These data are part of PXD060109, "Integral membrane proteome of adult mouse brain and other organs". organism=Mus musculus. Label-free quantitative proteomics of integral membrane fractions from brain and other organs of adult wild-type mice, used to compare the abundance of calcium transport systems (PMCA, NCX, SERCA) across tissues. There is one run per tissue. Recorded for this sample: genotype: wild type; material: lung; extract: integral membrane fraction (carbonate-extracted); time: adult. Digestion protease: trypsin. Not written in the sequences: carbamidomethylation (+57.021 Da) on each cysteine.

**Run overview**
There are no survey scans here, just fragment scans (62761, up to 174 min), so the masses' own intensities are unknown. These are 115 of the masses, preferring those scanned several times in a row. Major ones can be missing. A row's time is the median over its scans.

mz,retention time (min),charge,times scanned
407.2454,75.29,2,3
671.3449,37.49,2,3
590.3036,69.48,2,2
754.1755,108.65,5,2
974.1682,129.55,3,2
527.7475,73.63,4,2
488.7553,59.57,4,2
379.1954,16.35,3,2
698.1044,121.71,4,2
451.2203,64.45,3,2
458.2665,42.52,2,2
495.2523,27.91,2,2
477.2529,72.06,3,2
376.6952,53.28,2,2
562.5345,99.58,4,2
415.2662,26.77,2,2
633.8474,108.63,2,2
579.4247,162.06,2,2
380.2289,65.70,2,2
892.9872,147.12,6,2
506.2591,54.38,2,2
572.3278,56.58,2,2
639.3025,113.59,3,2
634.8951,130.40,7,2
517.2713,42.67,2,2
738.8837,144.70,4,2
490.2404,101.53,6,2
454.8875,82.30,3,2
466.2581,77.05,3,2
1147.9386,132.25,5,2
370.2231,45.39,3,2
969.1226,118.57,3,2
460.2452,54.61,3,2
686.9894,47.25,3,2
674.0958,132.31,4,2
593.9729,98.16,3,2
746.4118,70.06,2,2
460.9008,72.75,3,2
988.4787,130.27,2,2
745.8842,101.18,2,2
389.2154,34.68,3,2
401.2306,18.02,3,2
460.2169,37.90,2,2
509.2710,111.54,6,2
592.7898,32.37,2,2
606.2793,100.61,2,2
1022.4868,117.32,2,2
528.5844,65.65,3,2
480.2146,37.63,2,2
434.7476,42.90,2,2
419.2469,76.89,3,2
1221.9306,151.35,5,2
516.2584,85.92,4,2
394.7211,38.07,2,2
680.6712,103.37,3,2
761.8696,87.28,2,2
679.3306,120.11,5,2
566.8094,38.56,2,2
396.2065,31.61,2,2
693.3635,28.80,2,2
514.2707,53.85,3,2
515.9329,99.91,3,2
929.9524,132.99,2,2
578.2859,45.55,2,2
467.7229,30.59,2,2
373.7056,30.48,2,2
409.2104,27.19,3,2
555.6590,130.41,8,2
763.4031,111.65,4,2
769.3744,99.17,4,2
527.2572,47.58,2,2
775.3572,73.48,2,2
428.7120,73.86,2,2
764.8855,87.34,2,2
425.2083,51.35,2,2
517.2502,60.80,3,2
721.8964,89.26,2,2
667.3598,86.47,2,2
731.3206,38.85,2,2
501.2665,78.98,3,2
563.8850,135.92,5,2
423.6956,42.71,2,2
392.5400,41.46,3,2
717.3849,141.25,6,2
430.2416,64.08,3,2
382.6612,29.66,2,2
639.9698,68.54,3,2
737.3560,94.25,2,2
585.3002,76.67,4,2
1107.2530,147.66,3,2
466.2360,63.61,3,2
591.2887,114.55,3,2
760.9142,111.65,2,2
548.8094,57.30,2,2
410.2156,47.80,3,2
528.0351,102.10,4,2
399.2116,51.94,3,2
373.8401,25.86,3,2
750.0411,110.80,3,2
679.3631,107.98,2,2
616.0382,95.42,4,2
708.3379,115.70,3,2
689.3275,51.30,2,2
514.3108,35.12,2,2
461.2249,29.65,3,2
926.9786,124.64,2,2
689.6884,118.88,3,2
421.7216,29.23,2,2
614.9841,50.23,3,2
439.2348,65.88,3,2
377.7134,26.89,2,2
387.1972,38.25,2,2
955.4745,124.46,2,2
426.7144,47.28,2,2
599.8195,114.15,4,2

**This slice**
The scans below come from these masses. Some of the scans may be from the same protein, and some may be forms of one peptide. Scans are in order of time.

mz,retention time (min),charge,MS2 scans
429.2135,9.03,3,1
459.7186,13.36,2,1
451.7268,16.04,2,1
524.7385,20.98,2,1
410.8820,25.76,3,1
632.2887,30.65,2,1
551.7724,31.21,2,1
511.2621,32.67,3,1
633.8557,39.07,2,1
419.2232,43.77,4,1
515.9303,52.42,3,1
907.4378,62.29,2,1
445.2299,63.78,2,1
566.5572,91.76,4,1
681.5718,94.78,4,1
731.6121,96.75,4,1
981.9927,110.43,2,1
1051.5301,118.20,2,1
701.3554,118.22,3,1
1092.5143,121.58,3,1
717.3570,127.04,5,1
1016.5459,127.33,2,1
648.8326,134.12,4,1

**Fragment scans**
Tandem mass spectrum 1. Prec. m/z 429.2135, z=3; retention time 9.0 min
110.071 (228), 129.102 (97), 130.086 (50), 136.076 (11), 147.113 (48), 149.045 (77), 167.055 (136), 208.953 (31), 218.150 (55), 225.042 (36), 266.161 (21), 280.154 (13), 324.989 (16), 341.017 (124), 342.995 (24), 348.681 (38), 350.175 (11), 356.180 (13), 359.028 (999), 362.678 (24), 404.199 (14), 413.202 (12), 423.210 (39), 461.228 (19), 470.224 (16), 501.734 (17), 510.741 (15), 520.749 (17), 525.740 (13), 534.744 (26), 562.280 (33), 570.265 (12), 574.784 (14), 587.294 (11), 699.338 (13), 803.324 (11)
Labelled peaks:
y1: 147.11
y2: 218.15
y4: 461.23
y5: 562.28
y6: 699.34
y6 2+: 350.18
y9 2+: 510.74
y10 2+: 574.78
b2: 266.16
b5: 587.29
b6 2+: 362.68
b7 2+: 413.20
b8 2+: 470.22
b9 2+: 534.74
b10 2+: 570.27
y1-H2O: 129.10
y1-NH3: 130.09
y9-H2O 2+: 501.73
b7-H2O 2+: 404.20
b9-H2O 2+: 525.74
parent-H2O 3+: 423.21
Imm-H: 110.07
Imm-Y: 136.08
Putative IDs:
  HKGTYHTNEAK, probability 99%
Source protein: Glycophorin-C (Gypc, Q78HU7) (or a close relative)

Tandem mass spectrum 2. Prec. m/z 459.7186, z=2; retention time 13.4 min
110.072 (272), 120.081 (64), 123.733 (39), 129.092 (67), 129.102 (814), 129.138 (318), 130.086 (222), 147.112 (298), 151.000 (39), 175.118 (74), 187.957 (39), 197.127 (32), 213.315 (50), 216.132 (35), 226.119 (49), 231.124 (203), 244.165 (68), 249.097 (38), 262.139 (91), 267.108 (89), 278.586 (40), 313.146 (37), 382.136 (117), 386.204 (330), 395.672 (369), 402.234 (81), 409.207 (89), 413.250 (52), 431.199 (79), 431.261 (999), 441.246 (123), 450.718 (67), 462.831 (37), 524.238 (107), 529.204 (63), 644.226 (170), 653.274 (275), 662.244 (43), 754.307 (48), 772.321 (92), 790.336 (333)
Labelled peaks:
y1: 147.11
y2: 262.14
y3: 409.21
y4: 524.24
y5: 653.27
y6: 790.34
y6 2+: 395.67
b6: 772.32
y1-H2O: 129.10
y1-NH3: 130.09
b6-H2O: 754.31
parent-H2O 2+: 450.72
HED internal: 382.14
HEDF internal: 529.20
Imm-H: 110.07
Imm-F: 120.08
Putative IDs:
  KHEDFDK, probability 99%
Source protein: Spectrin alpha chain, non-erythrocytic 1 (Sptan1, P16546)

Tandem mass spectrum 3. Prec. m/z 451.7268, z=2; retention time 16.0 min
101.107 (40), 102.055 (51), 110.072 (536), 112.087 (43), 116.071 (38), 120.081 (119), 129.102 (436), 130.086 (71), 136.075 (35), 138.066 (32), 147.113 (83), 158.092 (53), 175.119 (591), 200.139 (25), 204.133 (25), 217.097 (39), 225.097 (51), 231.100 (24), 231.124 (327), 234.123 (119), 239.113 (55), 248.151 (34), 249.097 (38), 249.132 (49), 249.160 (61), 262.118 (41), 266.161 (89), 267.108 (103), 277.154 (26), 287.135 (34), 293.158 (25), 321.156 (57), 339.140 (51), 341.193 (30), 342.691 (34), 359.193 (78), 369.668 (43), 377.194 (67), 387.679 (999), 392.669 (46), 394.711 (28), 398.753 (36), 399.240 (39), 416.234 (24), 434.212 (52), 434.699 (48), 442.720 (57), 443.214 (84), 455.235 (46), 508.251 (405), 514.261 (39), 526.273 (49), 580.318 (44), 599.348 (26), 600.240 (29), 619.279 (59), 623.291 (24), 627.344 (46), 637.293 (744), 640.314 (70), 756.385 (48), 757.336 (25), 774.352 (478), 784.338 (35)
Labelled peaks:
y1: 175.12
y4: 508.25
y5: 637.29
y6: 774.35
y6 2+: 387.68
b2: 266.16
y1-NH3: 158.09
y2-NH3: 287.14
y5-H2O: 619.28
b2-H2O: 248.15
b2-NH3: 249.13
b3-H2O: 377.19
b4-H2O: 434.21
a1: 101.11
parent-H2O 2+: 442.72
parent-NH3 2+: 443.21
HE-CO internal: 239.11
HE-H2O internal: 249.10
HE internal: 267.11
Imm-E: 102.06
Imm-H: 110.07
Imm-R-NH3: 112.09
Imm-F: 120.08
Putative IDs:
  KHEGFER, probability 99%
Source protein: Spectrin alpha chain, non-erythrocytic 1 (Sptan1, P16546)

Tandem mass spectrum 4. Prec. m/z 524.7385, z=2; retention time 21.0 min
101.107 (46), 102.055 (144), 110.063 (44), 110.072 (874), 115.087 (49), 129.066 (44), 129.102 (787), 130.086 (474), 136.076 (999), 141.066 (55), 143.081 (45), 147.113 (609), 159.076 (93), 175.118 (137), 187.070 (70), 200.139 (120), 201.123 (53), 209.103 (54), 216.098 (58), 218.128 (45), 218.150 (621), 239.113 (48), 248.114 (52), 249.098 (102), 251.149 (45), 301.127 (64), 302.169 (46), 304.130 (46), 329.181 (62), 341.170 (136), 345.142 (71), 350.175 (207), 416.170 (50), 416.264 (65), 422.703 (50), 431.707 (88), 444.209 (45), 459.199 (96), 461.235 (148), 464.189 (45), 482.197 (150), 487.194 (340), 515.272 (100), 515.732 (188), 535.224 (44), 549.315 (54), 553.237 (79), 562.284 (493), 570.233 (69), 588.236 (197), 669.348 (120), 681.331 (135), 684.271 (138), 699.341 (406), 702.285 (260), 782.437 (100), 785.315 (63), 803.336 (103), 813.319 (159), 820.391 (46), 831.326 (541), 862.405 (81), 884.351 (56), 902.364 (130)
Relative to scan 1, the neutral mass is about 237.16 Da lighter. Recurring here: scan 1's y1, y2, y4, y5, y6 and y6 2+. Moved by the same mass, divided by the ion's charge: that scan's b9 2+ to 416.17 (b7 2+ here).
Labelled peaks:
y1: 147.11
y2: 218.15
y4: 461.24
y5: 562.28
y6: 699.34
y6 2+: 350.18
y7: 862.41
y7 2+: 431.71
b2: 187.07
b4: 487.19
b5: 588.24
b6: 702.29
b7: 831.33
b7 2+: 416.17
b8: 902.36
y1-H2O: 129.10
y1-NH3: 130.09
y2-H2O: 200.14
y2-NH3: 201.12
y3-H2O: 329.18
y4-NH3: 444.21
y6-H2O: 681.33
y6-H2O 2+: 341.17
y7-H2O 2+: 422.70
b5-H2O: 570.23
b6-H2O: 684.27
b7-H2O: 813.32
b8-H2O: 884.35
a2: 159.08
a4: 459.20
a7: 803.34
parent-H2O 2+: 515.73
TN internal: 216.10
HT internal: 239.11
YH internal: 301.13
TNE internal: 345.14
HTNE internal: 482.20
Imm-K: 101.11
Imm-E: 102.06
Imm-H: 110.07
Imm-Y: 136.08
Putative IDs:
  (+27.99)-GTYHTNEAK, probability 90%
Source protein: Glycophorin-C (Gypc, Q78HU7) (or a close relative)

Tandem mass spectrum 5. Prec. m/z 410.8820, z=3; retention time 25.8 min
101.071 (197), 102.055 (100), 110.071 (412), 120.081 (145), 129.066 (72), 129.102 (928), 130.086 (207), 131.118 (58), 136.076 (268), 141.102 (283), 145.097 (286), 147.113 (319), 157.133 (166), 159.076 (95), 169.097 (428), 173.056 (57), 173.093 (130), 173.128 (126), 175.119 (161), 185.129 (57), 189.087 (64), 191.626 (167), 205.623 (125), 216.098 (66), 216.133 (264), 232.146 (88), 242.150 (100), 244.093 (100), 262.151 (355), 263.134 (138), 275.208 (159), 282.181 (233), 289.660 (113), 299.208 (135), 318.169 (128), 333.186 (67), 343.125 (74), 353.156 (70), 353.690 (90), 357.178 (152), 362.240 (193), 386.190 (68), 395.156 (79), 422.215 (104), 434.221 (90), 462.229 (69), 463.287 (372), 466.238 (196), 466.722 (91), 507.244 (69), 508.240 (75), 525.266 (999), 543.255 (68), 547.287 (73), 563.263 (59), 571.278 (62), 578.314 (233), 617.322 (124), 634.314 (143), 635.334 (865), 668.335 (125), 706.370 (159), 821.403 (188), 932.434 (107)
Labelled peaks:
y1: 147.11
y2: 275.21
y3: 362.24
y4: 463.29
y4 2+: 232.15
y5: 578.31
y5 2+: 289.66
y6: 635.33
y6 2+: 318.17
y7: 706.37
y7 2+: 353.69
y8: 821.40
b2: 169.10
b3: 282.18
b5: 525.27
y1-H2O: 129.10
y1-NH3: 130.09
y6-H2O: 617.32
y9-NH3: 932.43
y9-NH3 2+: 466.72
b5-NH3: 508.24
a2: 141.10
AG internal: 129.07
AL-CO internal: 157.13
GD internal: 173.06
AL internal: 185.13
TS internal: 189.09
QD-CO internal: 216.10
SK internal: 216.13
LQ internal: 242.15
QD internal: 244.09
LQD internal: 357.18
Imm-Q: 101.07
Putative IDs:
  PALQDAGDTSKK, probability 99%
Source protein: Glycophorin-C (Gypc, Q78HU7)

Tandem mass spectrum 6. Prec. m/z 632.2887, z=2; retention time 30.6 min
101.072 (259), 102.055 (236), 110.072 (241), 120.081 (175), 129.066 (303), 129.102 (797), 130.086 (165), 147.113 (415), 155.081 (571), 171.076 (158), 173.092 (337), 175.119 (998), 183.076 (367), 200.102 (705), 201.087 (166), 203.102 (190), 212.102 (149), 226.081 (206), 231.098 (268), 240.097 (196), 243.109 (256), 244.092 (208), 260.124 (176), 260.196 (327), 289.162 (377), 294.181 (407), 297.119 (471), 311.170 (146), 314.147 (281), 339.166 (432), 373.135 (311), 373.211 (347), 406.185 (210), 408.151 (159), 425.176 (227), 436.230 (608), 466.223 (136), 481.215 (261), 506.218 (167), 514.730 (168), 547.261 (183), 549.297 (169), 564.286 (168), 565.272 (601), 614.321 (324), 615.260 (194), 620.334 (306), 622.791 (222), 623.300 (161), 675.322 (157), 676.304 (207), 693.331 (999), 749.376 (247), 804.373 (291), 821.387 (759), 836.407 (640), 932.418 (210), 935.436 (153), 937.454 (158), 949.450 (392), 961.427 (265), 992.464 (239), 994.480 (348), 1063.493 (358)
Labelled peaks:
y1: 175.12
y2: 289.16
y3: 436.23
y4: 565.27
y5: 693.33
y6: 821.39
y7: 949.45
y8: 1063.49
b2: 201.09
y4-H2O: 547.26
y5-NH3: 676.30
y7-NH3: 932.42
b2-H2O: 183.08
b3-H2O: 297.12
b4-H2O: 425.18
a1: 102.06
a2: 173.09
ANQ internal: 314.15
Imm-Q: 101.07
Imm-F: 120.08
Putative IDs:
  EANQQQQ(+0.98)FNR, probability 80%
  EANQQQ(+0.98)QFNR, probability 20%
The doubt is over which residue is modified.
Source protein: Spectrin alpha chain, non-erythrocytic 1 (Sptan1, P16546)

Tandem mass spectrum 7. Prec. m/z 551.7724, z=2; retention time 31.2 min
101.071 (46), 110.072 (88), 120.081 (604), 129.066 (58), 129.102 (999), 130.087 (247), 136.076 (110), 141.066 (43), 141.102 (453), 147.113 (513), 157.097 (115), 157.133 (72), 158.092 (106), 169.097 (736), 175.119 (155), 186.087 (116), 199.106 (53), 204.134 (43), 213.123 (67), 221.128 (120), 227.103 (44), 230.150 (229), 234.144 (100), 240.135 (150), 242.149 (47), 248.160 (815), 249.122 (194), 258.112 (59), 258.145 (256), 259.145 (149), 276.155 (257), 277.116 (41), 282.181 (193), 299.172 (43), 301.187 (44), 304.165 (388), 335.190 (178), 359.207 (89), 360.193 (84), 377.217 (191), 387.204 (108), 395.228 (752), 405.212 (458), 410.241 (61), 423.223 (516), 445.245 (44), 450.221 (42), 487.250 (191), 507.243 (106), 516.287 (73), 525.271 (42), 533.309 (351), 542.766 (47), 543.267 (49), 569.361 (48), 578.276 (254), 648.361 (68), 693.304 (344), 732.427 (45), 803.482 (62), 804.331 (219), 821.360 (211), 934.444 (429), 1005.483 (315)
Relative to scan 5, the neutral mass is about 128.09 Da lighter. The peaks in common include that scan's b2, b3, b5 and y1. Shifted by that mass: scan 5's y3 to 234.14 (y2 here), y4 to 335.19 (y3 here), y5 to 450.22 (y4 here), y6 to 507.24 (y5 here), y7 to 578.28 (y6 here).
Labelled peaks:
y1: 147.11
y2: 234.14
y3: 335.19
y4: 450.22
y5: 507.24
y6: 578.28
y7: 693.30
y8: 821.36
y9: 934.44
y10: 1005.48
b2: 169.10
b3: 282.18
b4: 410.24
b5: 525.27
y1-H2O: 129.10
y1-NH3: 130.09
y8-NH3: 804.33
a2: 141.10
parent-H2O 2+: 542.77
parent-NH3 2+: 543.27
Imm-Q: 101.07
Putative IDs:
  PALQDAGDTSK, probability 99%
Source protein: Glycophorin-C (Gypc, Q78HU7)

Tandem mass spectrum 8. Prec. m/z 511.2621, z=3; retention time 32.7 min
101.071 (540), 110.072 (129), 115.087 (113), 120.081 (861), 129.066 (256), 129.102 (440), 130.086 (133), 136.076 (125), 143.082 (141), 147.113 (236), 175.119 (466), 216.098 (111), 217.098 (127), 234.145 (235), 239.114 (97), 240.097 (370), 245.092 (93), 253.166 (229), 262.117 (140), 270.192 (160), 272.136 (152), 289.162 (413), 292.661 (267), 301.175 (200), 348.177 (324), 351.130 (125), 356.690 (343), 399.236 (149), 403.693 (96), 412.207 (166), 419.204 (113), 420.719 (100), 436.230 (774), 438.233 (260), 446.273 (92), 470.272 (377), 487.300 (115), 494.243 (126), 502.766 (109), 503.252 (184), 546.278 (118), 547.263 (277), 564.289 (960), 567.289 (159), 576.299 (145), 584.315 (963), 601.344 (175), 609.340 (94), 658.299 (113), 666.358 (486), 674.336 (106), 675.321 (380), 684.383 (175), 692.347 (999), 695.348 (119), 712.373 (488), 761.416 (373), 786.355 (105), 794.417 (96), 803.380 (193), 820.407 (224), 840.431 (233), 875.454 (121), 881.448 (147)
Labelled peaks:
y1: 175.12
y2: 289.16
y3: 436.23
y4: 564.29
y5: 692.35
y6: 820.41
b2: 270.19
b3: 399.24
b4: 470.27
b5: 584.32
b5 2+: 292.66
b6: 712.37
b6 2+: 356.69
b7: 840.43
b7 2+: 420.72
y2-NH3: 272.14
y3-NH3: 419.20
y4-H2O: 546.28
y4-NH3: 547.26
y5-NH3: 675.32
y6-NH3: 803.38
b2-NH3: 253.17
b5-NH3: 567.29
b6-NH3: 695.35
b6-NH3 2+: 348.18
b7-NH3 2+: 412.21
a6: 684.38
FN internal: 262.12
Imm-Q: 101.07
Imm-F: 120.08
Putative IDs:
  LREANQQQQFNR, probability 99%
Source protein: Spectrin alpha chain, non-erythrocytic 1 (Sptan1, P16546)

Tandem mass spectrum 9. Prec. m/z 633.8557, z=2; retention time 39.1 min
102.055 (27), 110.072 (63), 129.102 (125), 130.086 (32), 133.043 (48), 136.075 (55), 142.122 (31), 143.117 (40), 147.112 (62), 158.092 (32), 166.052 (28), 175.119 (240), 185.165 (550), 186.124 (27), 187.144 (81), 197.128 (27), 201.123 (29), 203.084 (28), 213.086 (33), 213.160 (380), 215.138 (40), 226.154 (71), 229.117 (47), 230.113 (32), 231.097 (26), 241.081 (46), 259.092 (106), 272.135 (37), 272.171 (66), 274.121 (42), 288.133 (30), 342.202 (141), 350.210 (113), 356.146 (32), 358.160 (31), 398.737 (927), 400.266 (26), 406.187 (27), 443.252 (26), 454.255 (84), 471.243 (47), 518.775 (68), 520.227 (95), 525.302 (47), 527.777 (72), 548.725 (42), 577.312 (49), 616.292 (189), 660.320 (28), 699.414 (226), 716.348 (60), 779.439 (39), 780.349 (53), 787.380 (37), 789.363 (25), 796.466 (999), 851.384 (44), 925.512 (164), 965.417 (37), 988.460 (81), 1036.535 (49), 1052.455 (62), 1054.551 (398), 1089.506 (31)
Labelled peaks:
y1: 175.12
y2: 272.17
y3: 400.27
y6: 699.41
y6 2+: 350.21
y7: 796.47
y7 2+: 398.74
y8: 925.51
y9: 1054.55
y9 2+: 527.78
y10 2+: 577.31
b2: 213.16
b3: 342.20
b4: 471.24
y1-NH3: 158.09
y7-NH3: 779.44
y8-H2O 2+: 454.26
y9-H2O: 1036.54
y9-H2O 2+: 518.78
a2: 185.17
a4: 443.25
VE-CO internal: 201.12
KP internal: 226.15
VE internal: 229.12
EE-CO internal: 231.10
EE-H2O internal: 241.08
EE internal: 259.09
EEP internal: 356.15
VEE internal: 358.16
PPTTK internal: 525.30
Imm-E: 102.06
Putative IDs:
  LVEEPPTTKPR, probability 99%
Source protein: Ras-related protein Rab-32 (Rab32, Q9CZE3)

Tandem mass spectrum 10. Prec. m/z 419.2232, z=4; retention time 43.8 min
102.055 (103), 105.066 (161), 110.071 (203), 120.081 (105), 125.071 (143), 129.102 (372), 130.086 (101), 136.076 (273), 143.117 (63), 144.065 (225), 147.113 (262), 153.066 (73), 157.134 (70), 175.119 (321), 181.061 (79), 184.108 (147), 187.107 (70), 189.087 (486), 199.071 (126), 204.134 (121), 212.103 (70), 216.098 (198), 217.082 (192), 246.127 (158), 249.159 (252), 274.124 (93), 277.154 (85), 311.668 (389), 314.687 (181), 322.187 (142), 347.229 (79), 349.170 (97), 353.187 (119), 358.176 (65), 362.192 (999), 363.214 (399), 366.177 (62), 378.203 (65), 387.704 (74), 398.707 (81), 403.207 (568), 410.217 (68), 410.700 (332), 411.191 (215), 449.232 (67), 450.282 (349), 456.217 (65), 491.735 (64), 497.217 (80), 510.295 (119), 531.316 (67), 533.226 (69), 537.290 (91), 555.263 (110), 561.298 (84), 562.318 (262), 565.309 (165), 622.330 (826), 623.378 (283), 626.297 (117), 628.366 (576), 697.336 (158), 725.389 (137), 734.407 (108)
Labelled peaks:
y1: 175.12
y4: 555.26
y5: 626.30
y6: 697.34
y6 2+: 349.17
y7 2+: 398.71
y8 2+: 456.22
y9 2+: 491.74
b4: 450.28
b2-NH3 2+: 125.07
Imm-E: 102.06
Imm-H: 110.07
Putative IDs:
  KHALLEADVAAHQDR, probability 90%
Source protein: Spectrin alpha chain, non-erythrocytic 1 (Sptan1, P16546)

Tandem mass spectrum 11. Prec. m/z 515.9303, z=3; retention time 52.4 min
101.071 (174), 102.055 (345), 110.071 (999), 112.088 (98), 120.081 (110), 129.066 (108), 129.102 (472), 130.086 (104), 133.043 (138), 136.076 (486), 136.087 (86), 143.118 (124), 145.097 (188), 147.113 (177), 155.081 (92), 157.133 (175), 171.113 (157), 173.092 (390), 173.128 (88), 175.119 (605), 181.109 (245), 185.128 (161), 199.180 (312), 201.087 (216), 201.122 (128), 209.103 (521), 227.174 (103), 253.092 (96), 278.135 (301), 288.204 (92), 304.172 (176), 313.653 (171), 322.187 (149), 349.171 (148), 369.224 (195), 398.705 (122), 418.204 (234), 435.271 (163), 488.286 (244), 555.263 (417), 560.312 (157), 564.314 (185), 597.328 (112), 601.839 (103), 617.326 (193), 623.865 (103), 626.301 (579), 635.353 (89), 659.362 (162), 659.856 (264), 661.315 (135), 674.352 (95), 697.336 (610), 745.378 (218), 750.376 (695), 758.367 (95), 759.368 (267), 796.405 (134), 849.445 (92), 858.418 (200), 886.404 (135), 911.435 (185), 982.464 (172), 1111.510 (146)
Relative to scan 10, this peptide measures about 128.09 Da lighter. Shared peaks include scan 10's y1, y4, y5, y6, y6 2+ and y7 2+. Shifted by that mass: scan 10's b4 to 322.19 (b3 here).
Labelled peaks:
y1: 175.12
y3: 418.20
y4: 555.26
y4 2+: 278.14
y5: 626.30
y5 2+: 313.65
y6: 697.34
y6 2+: 349.17
y7: 796.41
y7 2+: 398.71
y8: 911.44
y9: 982.46
y10: 1111.51
b2: 209.10
b3: 322.19
b4: 435.27
b5: 564.31
b6: 635.35
b7: 750.38
b8: 849.45
a2: 181.11
VA-CO internal: 143.12
AL-CO internal: 157.13
VA internal: 171.11
EA-CO internal: 173.09
AL internal: 185.13
LL-CO internal: 199.18
EA internal: 201.09
LL internal: 227.17
Imm-Q: 101.07
Imm-E: 102.06
Imm-H: 110.07
Imm-R-NH3: 112.09
Putative IDs:
  HALLEADVAAHQDR, probability 99%
Source protein: Spectrin alpha chain, non-erythrocytic 1 (Sptan1, P16546)

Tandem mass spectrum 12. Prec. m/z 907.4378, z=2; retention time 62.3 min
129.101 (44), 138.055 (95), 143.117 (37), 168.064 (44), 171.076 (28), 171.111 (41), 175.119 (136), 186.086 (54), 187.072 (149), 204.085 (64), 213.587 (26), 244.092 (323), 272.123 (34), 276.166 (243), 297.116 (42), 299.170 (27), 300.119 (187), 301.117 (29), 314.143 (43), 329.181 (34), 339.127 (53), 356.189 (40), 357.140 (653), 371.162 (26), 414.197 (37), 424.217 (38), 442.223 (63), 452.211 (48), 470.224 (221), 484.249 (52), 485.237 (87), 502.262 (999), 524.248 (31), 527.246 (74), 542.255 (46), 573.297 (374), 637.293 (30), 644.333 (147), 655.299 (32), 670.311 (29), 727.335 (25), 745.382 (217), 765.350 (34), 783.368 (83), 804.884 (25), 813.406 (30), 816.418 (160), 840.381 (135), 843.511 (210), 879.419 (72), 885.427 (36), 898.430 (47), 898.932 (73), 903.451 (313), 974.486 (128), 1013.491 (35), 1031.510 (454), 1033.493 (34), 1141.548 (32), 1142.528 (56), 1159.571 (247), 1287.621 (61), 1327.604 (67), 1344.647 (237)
Labelled peaks:
y1: 175.12
y2: 276.17
y4: 502.26
y5: 573.30
y6: 644.33
y7: 745.38
y8: 816.42
y9: 903.45
y10: 974.49
y11: 1031.51
y12: 1159.57
y13: 1287.62
y14: 1344.65
b2: 171.08
b3: 300.12
b4: 357.14
b5: 470.22
b6: 527.25
b7: 655.30
b8: 783.37
b9: 840.38
y4-H2O: 484.25
y4-NH3: 485.24
y11-H2O: 1013.49
y12-H2O: 1141.55
b4-H2O: 339.13
b5-H2O: 452.21
b7-H2O: 637.29
b8-H2O: 765.35
a3: 272.12
parent-H2O 2+: 898.43
parent-NH3 2+: 898.93
GL-CO internal: 143.12
GL internal: 171.11
GQ internal: 186.09
GE internal: 187.07
GEG internal: 244.09
LGQ internal: 299.17
GQQ internal: 314.14
GLGQ internal: 356.19
Putative IDs:
  (+42.01)-AGEGLGQQGASATAAPETR, probability 99%
Source protein: Ras-related protein Rab-32 (Rab32, Q9CZE3)

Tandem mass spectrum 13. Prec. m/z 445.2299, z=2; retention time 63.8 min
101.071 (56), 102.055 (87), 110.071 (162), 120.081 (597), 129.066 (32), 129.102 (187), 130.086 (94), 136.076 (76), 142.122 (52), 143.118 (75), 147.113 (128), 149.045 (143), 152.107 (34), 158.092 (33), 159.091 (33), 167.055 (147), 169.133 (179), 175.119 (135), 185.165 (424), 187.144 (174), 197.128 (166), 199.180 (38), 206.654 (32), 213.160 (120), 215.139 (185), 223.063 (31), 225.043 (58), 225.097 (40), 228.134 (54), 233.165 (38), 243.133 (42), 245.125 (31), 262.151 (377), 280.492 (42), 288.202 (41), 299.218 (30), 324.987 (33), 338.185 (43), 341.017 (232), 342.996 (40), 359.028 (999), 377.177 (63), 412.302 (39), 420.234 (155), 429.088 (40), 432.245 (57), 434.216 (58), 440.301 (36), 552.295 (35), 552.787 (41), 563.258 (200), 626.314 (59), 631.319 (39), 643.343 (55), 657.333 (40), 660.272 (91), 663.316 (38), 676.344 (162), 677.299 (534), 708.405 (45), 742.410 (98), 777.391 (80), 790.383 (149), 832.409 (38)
Labelled peaks:
y1: 175.12
y2: 262.15
y3: 377.18
y4: 563.26
y5: 677.30
y6: 790.38
b2: 213.16
y1-NH3: 158.09
y2-NH3: 245.13
y5-NH3: 660.27
a2: 185.17
Imm-W: 159.09
Putative IDs:
  VLNWDSR, probability 99%
Source protein: Ras-related protein Rab-32 (Rab32, Q9CZE3)

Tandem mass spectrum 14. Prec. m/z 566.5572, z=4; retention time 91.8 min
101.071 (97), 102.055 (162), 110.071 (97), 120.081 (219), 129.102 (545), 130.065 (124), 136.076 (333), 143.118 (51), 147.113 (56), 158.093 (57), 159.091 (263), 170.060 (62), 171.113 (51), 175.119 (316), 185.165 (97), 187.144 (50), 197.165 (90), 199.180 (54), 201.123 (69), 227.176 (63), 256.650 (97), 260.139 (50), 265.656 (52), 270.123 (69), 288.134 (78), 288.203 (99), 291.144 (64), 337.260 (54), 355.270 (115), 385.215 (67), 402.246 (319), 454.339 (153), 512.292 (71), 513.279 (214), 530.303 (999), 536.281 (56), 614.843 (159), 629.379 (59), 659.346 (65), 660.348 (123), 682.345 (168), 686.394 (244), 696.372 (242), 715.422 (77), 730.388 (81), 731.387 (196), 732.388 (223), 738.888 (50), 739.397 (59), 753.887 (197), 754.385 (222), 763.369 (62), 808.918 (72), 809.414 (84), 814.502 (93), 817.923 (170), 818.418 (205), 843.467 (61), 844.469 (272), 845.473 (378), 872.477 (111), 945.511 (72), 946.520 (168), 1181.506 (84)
Labelled peaks:
y1: 175.12
y2: 288.20
y3: 402.25
y4: 530.30
y4 2+: 265.66
y5: 629.38
y6: 686.39
y11 2+: 614.84
y12 2+: 696.37
y13 2+: 753.89
b3: 355.27
b4: 454.34
b8: 872.48
b12 2+: 682.35
b13 2+: 738.89
b15 2+: 817.92
b18 3+: 659.35
y1-NH3: 158.09
y3-NH3: 385.22
y4-H2O: 512.29
y4-NH3: 513.28
b3-H2O: 337.26
b15-H2O 2+: 808.92
b15-NH3 2+: 809.41
LL-CO internal: 199.18
LL internal: 227.18
Imm-Q: 101.07
Imm-E: 102.06
Imm-Y: 136.08
y13 2+ isotope: 754.39
b15 2+ isotope: 818.42
Putative IDs:
  KLLVSSEDYGRDLTGVQNLR, probability 99%
Source protein: Spectrin alpha chain, non-erythrocytic 1 (Sptan1, P16546)

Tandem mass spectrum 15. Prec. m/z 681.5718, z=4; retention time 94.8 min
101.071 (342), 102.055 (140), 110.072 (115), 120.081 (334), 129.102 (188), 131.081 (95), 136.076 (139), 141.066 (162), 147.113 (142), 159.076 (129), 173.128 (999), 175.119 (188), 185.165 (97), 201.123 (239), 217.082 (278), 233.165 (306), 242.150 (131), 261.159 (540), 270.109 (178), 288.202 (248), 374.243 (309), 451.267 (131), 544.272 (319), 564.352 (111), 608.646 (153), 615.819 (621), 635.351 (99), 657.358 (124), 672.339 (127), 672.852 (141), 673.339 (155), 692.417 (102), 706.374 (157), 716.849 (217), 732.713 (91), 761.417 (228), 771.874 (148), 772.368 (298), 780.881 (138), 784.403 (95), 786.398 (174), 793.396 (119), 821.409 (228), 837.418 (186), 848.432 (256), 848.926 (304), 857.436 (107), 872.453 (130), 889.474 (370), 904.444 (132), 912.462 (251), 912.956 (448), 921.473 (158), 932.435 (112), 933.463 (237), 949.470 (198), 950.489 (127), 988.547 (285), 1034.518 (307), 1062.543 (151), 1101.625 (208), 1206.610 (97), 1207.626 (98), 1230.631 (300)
Against scan 5, this peptide measures about 1492.63 Da heavier. Shared peaks include scan 5's y1, y7 and y8.
Labelled peaks:
y1: 147.11
y7: 706.37
y8: 821.41
y10: 1062.54
y12: 1230.63
y12 2+: 615.82
y13 2+: 673.34
y14 2+: 716.85
y15 2+: 780.88
y16 2+: 837.42
b2: 159.08
y1-H2O: 129.10
y9-NH3: 932.44
y15-H2O 2+: 771.87
y15-NH3 2+: 772.37
b2-H2O: 141.07
b3-H2O: 270.11
a2: 131.08
Imm-Q: 101.07
Imm-E: 102.06
Imm-F: 120.08
Putative IDs:
  GTEFAESADAALQSDPALQDAGDTSKK, probability 90%
Source protein: Glycophorin-C (Gypc, Q78HU7)

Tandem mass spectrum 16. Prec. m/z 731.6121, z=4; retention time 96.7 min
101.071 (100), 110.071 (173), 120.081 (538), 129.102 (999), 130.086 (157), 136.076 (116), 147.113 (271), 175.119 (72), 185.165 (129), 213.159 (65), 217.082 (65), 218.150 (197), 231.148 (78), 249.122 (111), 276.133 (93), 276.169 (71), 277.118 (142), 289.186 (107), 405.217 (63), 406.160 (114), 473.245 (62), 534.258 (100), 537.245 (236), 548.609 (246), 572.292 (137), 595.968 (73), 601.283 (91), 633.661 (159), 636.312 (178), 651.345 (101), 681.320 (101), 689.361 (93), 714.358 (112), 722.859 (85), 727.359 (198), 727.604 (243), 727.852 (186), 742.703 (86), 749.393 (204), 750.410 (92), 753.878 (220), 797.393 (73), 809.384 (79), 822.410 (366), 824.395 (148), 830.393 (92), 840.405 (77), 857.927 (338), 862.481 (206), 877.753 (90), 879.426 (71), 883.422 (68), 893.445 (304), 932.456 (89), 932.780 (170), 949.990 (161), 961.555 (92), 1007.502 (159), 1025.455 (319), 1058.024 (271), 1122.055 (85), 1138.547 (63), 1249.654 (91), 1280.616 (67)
Labelled peaks:
y1: 147.11
y2: 218.15
y3: 289.19
y6: 651.35
y7: 750.41
y12 2+: 689.36
y13 2+: 753.88
y14 2+: 822.41
y14 3+: 548.61
y15 2+: 857.93
y15 3+: 572.29
y16 2+: 893.45
y16 3+: 595.97
y17 2+: 949.99
y17 3+: 633.66
y18 2+: 1007.50
y19 2+: 1058.02
y20 2+: 1122.06
y21 3+: 797.39
y22 3+: 840.41
y23 3+: 883.42
y24 3+: 932.46
b2: 276.17
b3: 405.22
b4: 534.26
b5: 681.32
b6: 809.38
b8: 1025.46
b9: 1138.55
b11: 1280.62
y1-H2O: 129.10
y1-NH3: 130.09
parent-NH3 4+: 727.36
TD internal: 217.08
FE-CO internal: 249.12
FQ internal: 276.13
FE internal: 277.12
FEE internal: 406.16
Imm-Q: 101.07
Imm-H: 110.07
Imm-F: 120.08
parent-NH3 4+ isotope: 727.60
parent-NH3 4+ 2nd isotope: 727.85
Putative IDs:
  KFEEFQTDLAAHEERVNEVSQFAAK, probability 99%
Source protein: Spectrin alpha chain, non-erythrocytic 1 (Sptan1, P16546)

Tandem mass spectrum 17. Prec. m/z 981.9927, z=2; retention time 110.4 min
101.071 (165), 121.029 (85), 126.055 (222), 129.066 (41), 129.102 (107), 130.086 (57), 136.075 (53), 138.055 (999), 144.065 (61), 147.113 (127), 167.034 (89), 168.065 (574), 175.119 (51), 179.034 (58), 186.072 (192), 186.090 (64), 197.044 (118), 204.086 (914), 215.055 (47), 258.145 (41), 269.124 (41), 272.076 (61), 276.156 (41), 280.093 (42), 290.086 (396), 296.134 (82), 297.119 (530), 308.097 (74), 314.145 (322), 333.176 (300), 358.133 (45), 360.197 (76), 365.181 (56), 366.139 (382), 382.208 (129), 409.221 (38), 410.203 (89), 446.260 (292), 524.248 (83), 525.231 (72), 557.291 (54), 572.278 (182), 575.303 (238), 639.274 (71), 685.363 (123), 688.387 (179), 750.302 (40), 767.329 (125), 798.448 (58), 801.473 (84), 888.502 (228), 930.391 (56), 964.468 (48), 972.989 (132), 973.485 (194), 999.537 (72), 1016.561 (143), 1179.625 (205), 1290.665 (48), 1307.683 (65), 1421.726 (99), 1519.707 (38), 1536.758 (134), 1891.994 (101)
Labelled peaks:
y1: 147.11
y2: 276.16
y3: 333.18
y4: 446.26
y5: 575.30
y6: 688.39
y7: 801.47
y8: 888.50
y9: 1016.56
y10: 1179.63
y11: 1307.68
y12: 1421.73
y13: 1536.76
b2: 186.09
b3: 314.15
y1-H2O: 129.10
y1-NH3: 130.09
y2-H2O: 258.15
y5-H2O: 557.29
y9-NH3: 999.54
y11-NH3: 1290.67
b3-H2O: 296.13
b3-NH3: 297.12
b4-H2O: 409.22
b4-NH3: 410.20
b5-H2O: 524.25
b5-NH3: 525.23
b6-NH3: 639.27
b7-NH3: 767.33
b8-NH3: 930.39
a1: 101.07
parent-H2O 2+: 972.99
parent-NH3 2+: 973.49
DNQ internal: 358.13
Imm-Y: 136.08
Putative IDs:
  QGQIDNQYQSLLELGEK, probability 99%
Source protein: a variant or close relative of Spectrin alpha chain, non-erythrocytic 1 (Sptan1, P16546)

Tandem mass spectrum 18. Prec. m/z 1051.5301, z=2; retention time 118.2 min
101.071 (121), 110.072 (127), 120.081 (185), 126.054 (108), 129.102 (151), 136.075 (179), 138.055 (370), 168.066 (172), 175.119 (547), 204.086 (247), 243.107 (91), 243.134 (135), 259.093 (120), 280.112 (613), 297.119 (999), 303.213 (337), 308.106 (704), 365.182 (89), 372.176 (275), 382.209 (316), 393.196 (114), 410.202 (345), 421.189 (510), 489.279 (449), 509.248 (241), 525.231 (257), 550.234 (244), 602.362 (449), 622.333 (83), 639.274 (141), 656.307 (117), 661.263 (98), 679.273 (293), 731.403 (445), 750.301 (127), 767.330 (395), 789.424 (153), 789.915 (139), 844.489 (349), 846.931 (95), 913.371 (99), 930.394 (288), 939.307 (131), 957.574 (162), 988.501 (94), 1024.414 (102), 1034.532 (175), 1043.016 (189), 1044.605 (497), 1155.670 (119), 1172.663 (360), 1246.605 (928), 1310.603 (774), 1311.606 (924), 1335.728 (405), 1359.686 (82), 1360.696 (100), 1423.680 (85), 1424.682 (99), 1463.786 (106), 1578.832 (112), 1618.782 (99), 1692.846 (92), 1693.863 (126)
Labelled peaks:
y1: 175.12
y2: 303.21
y4: 489.28
y5: 602.36
y6: 731.40
y7: 844.49
y8: 957.57
y9: 1044.61
y10: 1172.66
y11: 1335.73
y12: 1463.79
y13 2+: 789.42
y14: 1692.85
y14 2+: 846.93
b3: 297.12
b4: 410.20
b5: 525.23
b6: 639.27
b7: 767.33
b8: 930.39
b7-NH3: 750.30
b8-NH3: 913.37
a4: 382.21
parent-NH3 2+: 1043.02
NQ internal: 243.11
LE internal: 243.13
Imm-Q: 101.07
Imm-Y: 136.08
y14 isotope: 1693.86
Putative IDs:
  (-17.03)-QGQIDNQYQSLLELGEKR, probability 99%
Source protein: a variant or close relative of Spectrin alpha chain, non-erythrocytic 1 (Sptan1, P16546)
Apparently also in the isolation window: CFIEEIPDETM(+15.99)VIGNYR (2+), giving b2 308.11, b3 421.19, y4 509.25, b4 550.23, y5 622.33, b5 679.27, y11 1310.60, y12 1423.68

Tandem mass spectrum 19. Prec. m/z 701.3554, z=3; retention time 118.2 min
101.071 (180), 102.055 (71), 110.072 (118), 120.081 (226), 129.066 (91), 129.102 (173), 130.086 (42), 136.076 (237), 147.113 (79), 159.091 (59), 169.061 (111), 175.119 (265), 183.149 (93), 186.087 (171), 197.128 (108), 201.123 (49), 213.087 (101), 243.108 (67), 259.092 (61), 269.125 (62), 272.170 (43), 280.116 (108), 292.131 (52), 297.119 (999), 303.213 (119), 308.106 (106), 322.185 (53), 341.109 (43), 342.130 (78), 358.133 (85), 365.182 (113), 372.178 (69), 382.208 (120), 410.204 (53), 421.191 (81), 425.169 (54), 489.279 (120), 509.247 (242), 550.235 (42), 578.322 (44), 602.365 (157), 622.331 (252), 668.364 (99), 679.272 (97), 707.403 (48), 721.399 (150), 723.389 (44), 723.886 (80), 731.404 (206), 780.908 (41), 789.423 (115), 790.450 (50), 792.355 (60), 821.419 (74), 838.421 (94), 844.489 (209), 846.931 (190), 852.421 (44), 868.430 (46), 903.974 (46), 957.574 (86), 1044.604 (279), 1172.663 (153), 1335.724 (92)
The same neutral mass as scan 18, at another charge and at about the same time. Recurring here: scan 18's y6, y7, y8, y9, y10, y11, y13 2+ and y14 2+.
Labelled peaks:
y1: 175.12
y2: 303.21
y4: 489.28
y5: 602.37
y6: 731.40
y7: 844.49
y8: 957.57
y9: 1044.60
y10: 1172.66
y11: 1335.72
y11 2+: 668.36
y13 2+: 789.42
y14 2+: 846.93
b2: 169.06
b3: 297.12
b4: 410.20
y10-NH3 2+: 578.32
y12-H2O 2+: 723.39
y12-NH3 2+: 723.89
y13-NH3 2+: 780.91
y14-NH3 2+: 838.42
a3: 269.13
a4: 382.21
GQ internal: 186.09
SL internal: 201.12
NQ internal: 243.11
QY internal: 292.13
DNQ internal: 358.13
Imm-Q: 101.07
Imm-E: 102.06
Imm-Y: 136.08
Putative IDs:
  (-17.03)-QGQIDNQYQSLLELGEKR, probability 99%
Source protein: a variant or close relative of Spectrin alpha chain, non-erythrocytic 1 (Sptan1, P16546)

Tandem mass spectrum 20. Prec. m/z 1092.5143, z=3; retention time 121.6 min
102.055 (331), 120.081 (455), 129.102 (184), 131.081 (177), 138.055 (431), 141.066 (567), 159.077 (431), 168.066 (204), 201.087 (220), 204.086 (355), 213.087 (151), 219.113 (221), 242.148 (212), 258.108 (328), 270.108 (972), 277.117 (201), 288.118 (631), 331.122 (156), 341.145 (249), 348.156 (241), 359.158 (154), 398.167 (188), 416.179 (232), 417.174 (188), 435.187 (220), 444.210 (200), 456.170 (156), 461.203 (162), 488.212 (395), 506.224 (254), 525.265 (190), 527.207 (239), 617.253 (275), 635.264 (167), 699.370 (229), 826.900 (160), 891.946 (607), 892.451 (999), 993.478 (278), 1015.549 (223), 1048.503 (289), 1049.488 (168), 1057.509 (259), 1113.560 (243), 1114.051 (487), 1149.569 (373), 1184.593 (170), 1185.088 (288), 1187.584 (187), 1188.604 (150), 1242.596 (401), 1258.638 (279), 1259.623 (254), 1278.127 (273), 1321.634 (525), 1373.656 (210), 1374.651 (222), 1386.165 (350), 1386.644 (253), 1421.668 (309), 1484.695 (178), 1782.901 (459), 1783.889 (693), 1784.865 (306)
Compared with scan 15, the neutral mass is about 552.26 Da heavier. Recurring here: that scan's b2. Moved by the same mass, divided by the ion's charge: scan 15's y1 to 699.37 (y5 here), y7 to 1258.64 (y11 here), y8 to 1373.66 (y12 here), y12 to 1782.90 (y16 here), y12 2+ to 891.95 (y16 2+ here).
Labelled peaks:
y5: 699.37
y8: 1015.55
y10: 1187.58
y11: 1258.64
y12: 1373.66
y16: 1782.90
y16 2+: 891.95
y20 2+: 1113.56
y22 2+: 1184.59
b2: 159.08
b3: 288.12
b4: 435.19
b5: 506.22
b6: 635.26
y13-NH3: 1484.70
y19-NH3 2+: 1048.50
b2-H2O: 141.07
b3-H2O: 270.11
b4-H2O: 417.17
b5-H2O: 488.21
b6-H2O: 617.25
a2: 131.08
ADA internal: 258.11
QSD internal: 331.12
EFA internal: 348.16
AESA internal: 359.16
LQSD internal: 444.21
PALQD internal: 525.27
Imm-E: 102.06
Imm-F: 120.08
y16 2+ isotope: 892.45
y22 2+ isotope: 1185.09
y12 isotope: 1374.65
Putative IDs:
  GTEFAESADAALQSDPALQDAGDTSKKEYFI, probability 90%
Source protein: Glycophorin-C (Gypc, Q78HU7)

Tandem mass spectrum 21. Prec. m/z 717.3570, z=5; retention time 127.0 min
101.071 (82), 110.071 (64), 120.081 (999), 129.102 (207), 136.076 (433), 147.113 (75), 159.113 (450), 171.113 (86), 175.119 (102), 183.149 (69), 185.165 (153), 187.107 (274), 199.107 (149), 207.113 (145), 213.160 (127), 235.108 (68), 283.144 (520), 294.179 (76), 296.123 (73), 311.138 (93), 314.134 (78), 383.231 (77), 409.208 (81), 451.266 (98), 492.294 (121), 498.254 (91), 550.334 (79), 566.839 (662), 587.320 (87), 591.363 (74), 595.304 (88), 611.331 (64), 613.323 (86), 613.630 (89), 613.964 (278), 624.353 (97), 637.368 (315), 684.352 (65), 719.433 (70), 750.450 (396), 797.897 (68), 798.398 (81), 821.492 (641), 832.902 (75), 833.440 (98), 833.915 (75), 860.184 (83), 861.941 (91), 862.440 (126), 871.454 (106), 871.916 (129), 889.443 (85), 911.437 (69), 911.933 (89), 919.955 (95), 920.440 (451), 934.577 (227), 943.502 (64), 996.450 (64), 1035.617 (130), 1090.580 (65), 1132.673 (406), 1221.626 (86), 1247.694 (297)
Labelled peaks:
y1: 175.12
y4: 492.29
y5: 591.36
y10 2+: 587.32
y13 2+: 797.90
y14 2+: 861.94
b2: 235.11
a2: 207.11
Imm-Q: 101.07
Imm-H: 110.07
Imm-F: 120.08
Imm-Y: 136.08
y13 2+ isotope: 798.40
y14 2+ isotope: 862.44
Putative IDs:
  FSQM(+15.99)LHPIFEEASDVIKEEYPDKNQVVFAR, probability 90%
Source protein: Endoplasmic reticulum resident protein 44 (Erp44, Q9D1Q6)

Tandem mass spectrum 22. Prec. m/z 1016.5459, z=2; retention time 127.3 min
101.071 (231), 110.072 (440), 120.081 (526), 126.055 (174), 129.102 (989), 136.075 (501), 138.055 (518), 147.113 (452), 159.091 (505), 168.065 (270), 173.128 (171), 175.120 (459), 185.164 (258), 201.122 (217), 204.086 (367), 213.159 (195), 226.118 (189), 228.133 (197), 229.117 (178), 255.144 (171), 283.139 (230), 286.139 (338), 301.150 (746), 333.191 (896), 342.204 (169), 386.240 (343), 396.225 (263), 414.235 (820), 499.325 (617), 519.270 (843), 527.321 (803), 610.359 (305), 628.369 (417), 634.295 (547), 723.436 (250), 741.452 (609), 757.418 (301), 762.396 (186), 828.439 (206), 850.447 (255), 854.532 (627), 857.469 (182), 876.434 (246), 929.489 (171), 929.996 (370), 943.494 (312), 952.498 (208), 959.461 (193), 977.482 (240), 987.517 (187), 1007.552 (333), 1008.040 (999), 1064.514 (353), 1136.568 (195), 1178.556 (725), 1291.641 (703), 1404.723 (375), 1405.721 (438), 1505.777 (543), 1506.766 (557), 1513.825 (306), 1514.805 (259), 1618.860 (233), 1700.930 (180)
Labelled peaks:
y1: 147.11
y2: 333.19
y3: 519.27
y4: 634.30
y5: 762.40
y6: 876.43
y7: 977.48
y8: 1064.51
y9: 1178.56
y10: 1291.64
y11: 1404.72
y12: 1505.78
y13: 1618.86
y16 2+: 952.50
b3: 301.15
b4: 414.24
b5: 527.32
b6: 628.37
b7: 741.45
b8: 854.53
b14: 1513.83
b14 2+: 757.42
b15 2+: 850.45
b16 2+: 943.49
y1-H2O: 129.10
y7-H2O: 959.46
y14-H2O 2+: 857.47
b3-H2O: 283.14
b4-H2O: 396.23
b6-H2O: 610.36
b7-H2O: 723.44
a4: 386.24
a5: 499.33
parent-H2O 2+: 1007.55
parent-NH3 2+: 1008.04
DI-CO internal: 201.12
LN internal: 228.13
DI internal: 229.12
GDI internal: 286.14
DIL internal: 342.20
Imm-W: 159.09
y11 isotope: 1405.72
Putative IDs:
  KGDILTLLNSTNKDWWK, probability 99%
Source protein: Spectrin alpha chain, non-erythrocytic 1 (Sptan1, P16546)

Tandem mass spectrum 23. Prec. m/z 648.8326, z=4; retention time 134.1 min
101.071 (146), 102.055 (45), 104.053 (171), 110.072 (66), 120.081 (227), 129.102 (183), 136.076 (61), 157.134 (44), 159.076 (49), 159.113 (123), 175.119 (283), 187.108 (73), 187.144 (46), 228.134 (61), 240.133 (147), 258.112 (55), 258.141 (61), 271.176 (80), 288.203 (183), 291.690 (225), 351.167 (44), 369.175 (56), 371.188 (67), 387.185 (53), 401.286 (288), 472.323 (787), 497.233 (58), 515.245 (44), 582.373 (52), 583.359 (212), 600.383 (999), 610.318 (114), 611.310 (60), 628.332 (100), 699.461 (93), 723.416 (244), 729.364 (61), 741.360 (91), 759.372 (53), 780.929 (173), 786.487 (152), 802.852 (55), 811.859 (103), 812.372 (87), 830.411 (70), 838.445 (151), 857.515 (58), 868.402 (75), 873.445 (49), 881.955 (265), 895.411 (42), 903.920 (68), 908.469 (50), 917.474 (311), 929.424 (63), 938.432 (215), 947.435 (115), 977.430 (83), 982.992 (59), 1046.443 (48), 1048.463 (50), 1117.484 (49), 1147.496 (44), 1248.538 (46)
Labelled peaks:
y1: 175.12
y2: 288.20
y3: 401.29
y4: 472.32
y5: 600.38
y6: 699.46
y7: 786.49
y8: 857.52
y13 2+: 723.42
y14 2+: 780.93
y15 2+: 838.45
y16 2+: 881.96
y17 2+: 917.47
y18 2+: 982.99
b2: 258.14
b3: 387.19
b4: 515.25
b5: 628.33
b6: 759.37
b7: 830.41
b10: 1147.50
b14 2+: 811.86
b15 2+: 868.40
b16 2+: 903.92
b17 2+: 947.44
y2-NH3: 271.18
y5-NH3: 583.36
y16-NH3 2+: 873.45
y17-H2O 2+: 908.47
b2-H2O: 240.13
b3-H2O: 369.18
b4-H2O: 497.23
b5-H2O: 610.32
b5-NH3: 611.31
b6-H2O: 741.36
b6-H2O 2+: 371.19
b14-H2O 2+: 802.85
b16-NH3 2+: 895.41
b17-H2O 2+: 938.43
a1: 102.06
AS internal: 159.08
SV-CO internal: 159.11
SV internal: 187.11
VQ internal: 228.13
Imm-Q: 101.07
Imm-M: 104.05
Imm-F: 120.08
Putative IDs:
  EKEQLMASDDFGRDLASVQALLR, probability 99%
Source protein: Spectrin alpha chain, non-erythrocytic 1 (Sptan1, P16546)

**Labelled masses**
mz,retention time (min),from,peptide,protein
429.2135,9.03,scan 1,HKGTYHTNEAK,Gypc (or a close relative)
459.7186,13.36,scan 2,KHEDFDK,Sptan1
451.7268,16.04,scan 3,KHEGFER,Sptan1
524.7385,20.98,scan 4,(+27.99)-GTYHTNEAK,Gypc (or a close relative)
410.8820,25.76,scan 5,PALQDAGDTSKK,Gypc
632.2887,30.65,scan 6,EANQQQQ(+0.98)FNR (site uncertain),Sptan1
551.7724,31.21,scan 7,PALQDAGDTSK,Gypc
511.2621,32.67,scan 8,LREANQQQQFNR,Sptan1
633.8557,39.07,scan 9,LVEEPPTTKPR,Rab32
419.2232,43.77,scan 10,KHALLEADVAAHQDR,Sptan1
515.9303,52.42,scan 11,HALLEADVAAHQDR,Sptan1
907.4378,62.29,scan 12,(+42.01)-AGEGLGQQGASATAAPETR,Rab32
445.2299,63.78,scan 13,VLNWDSR,Rab32
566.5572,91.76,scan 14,KLLVSSEDYGRDLTGVQNLR,Sptan1
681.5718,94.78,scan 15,GTEFAESADAALQSDPALQDAGDTSKK,Gypc
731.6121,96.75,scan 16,KFEEFQTDLAAHEERVNEVSQFAAK,Sptan1
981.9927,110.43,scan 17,QGQIDNQYQSLLELGEK,a variant or close relative of Sptan1
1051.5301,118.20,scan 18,(-17.03)-QGQIDNQYQSLLELGEKR,a variant or close relative of Sptan1
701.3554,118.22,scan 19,(-17.03)-QGQIDNQYQSLLELGEKR,a variant or close relative of Sptan1
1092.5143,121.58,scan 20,GTEFAESADAALQSDPALQDAGDTSKKEYFI,Gypc
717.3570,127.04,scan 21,FSQM(+15.99)LHPIFEEASDVIKEEYPDKNQVVFAR,Erp44
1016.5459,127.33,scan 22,KGDILTLLNSTNKDWWK,Sptan1
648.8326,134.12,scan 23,EKEQLMASDDFGRDLASVQALLR,Sptan1

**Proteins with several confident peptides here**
- Scans 1, 4, 5, 7, 15 and 20: 6 peptides of Glycophorin-C (Gypc, Q78HU7). These scans cover residues 54-95 of its 95 residues. 2 of the peptides could also come from a close relative.
- Scans 2, 3, 6, 8, 10, 11, 14, 16, 17, 18, 19, 22 and 23: 12 peptides of Spectrin alpha chain, non-erythrocytic 1 (Sptan1, P16546) or of its close relatives.
- Scans 9, 12 and 13: 3 peptides of Ras-related protein Rab-32 (Rab32, Q9CZE3). These scans cover residues 2-20, 64-70 and 209-219 of its 223 residues.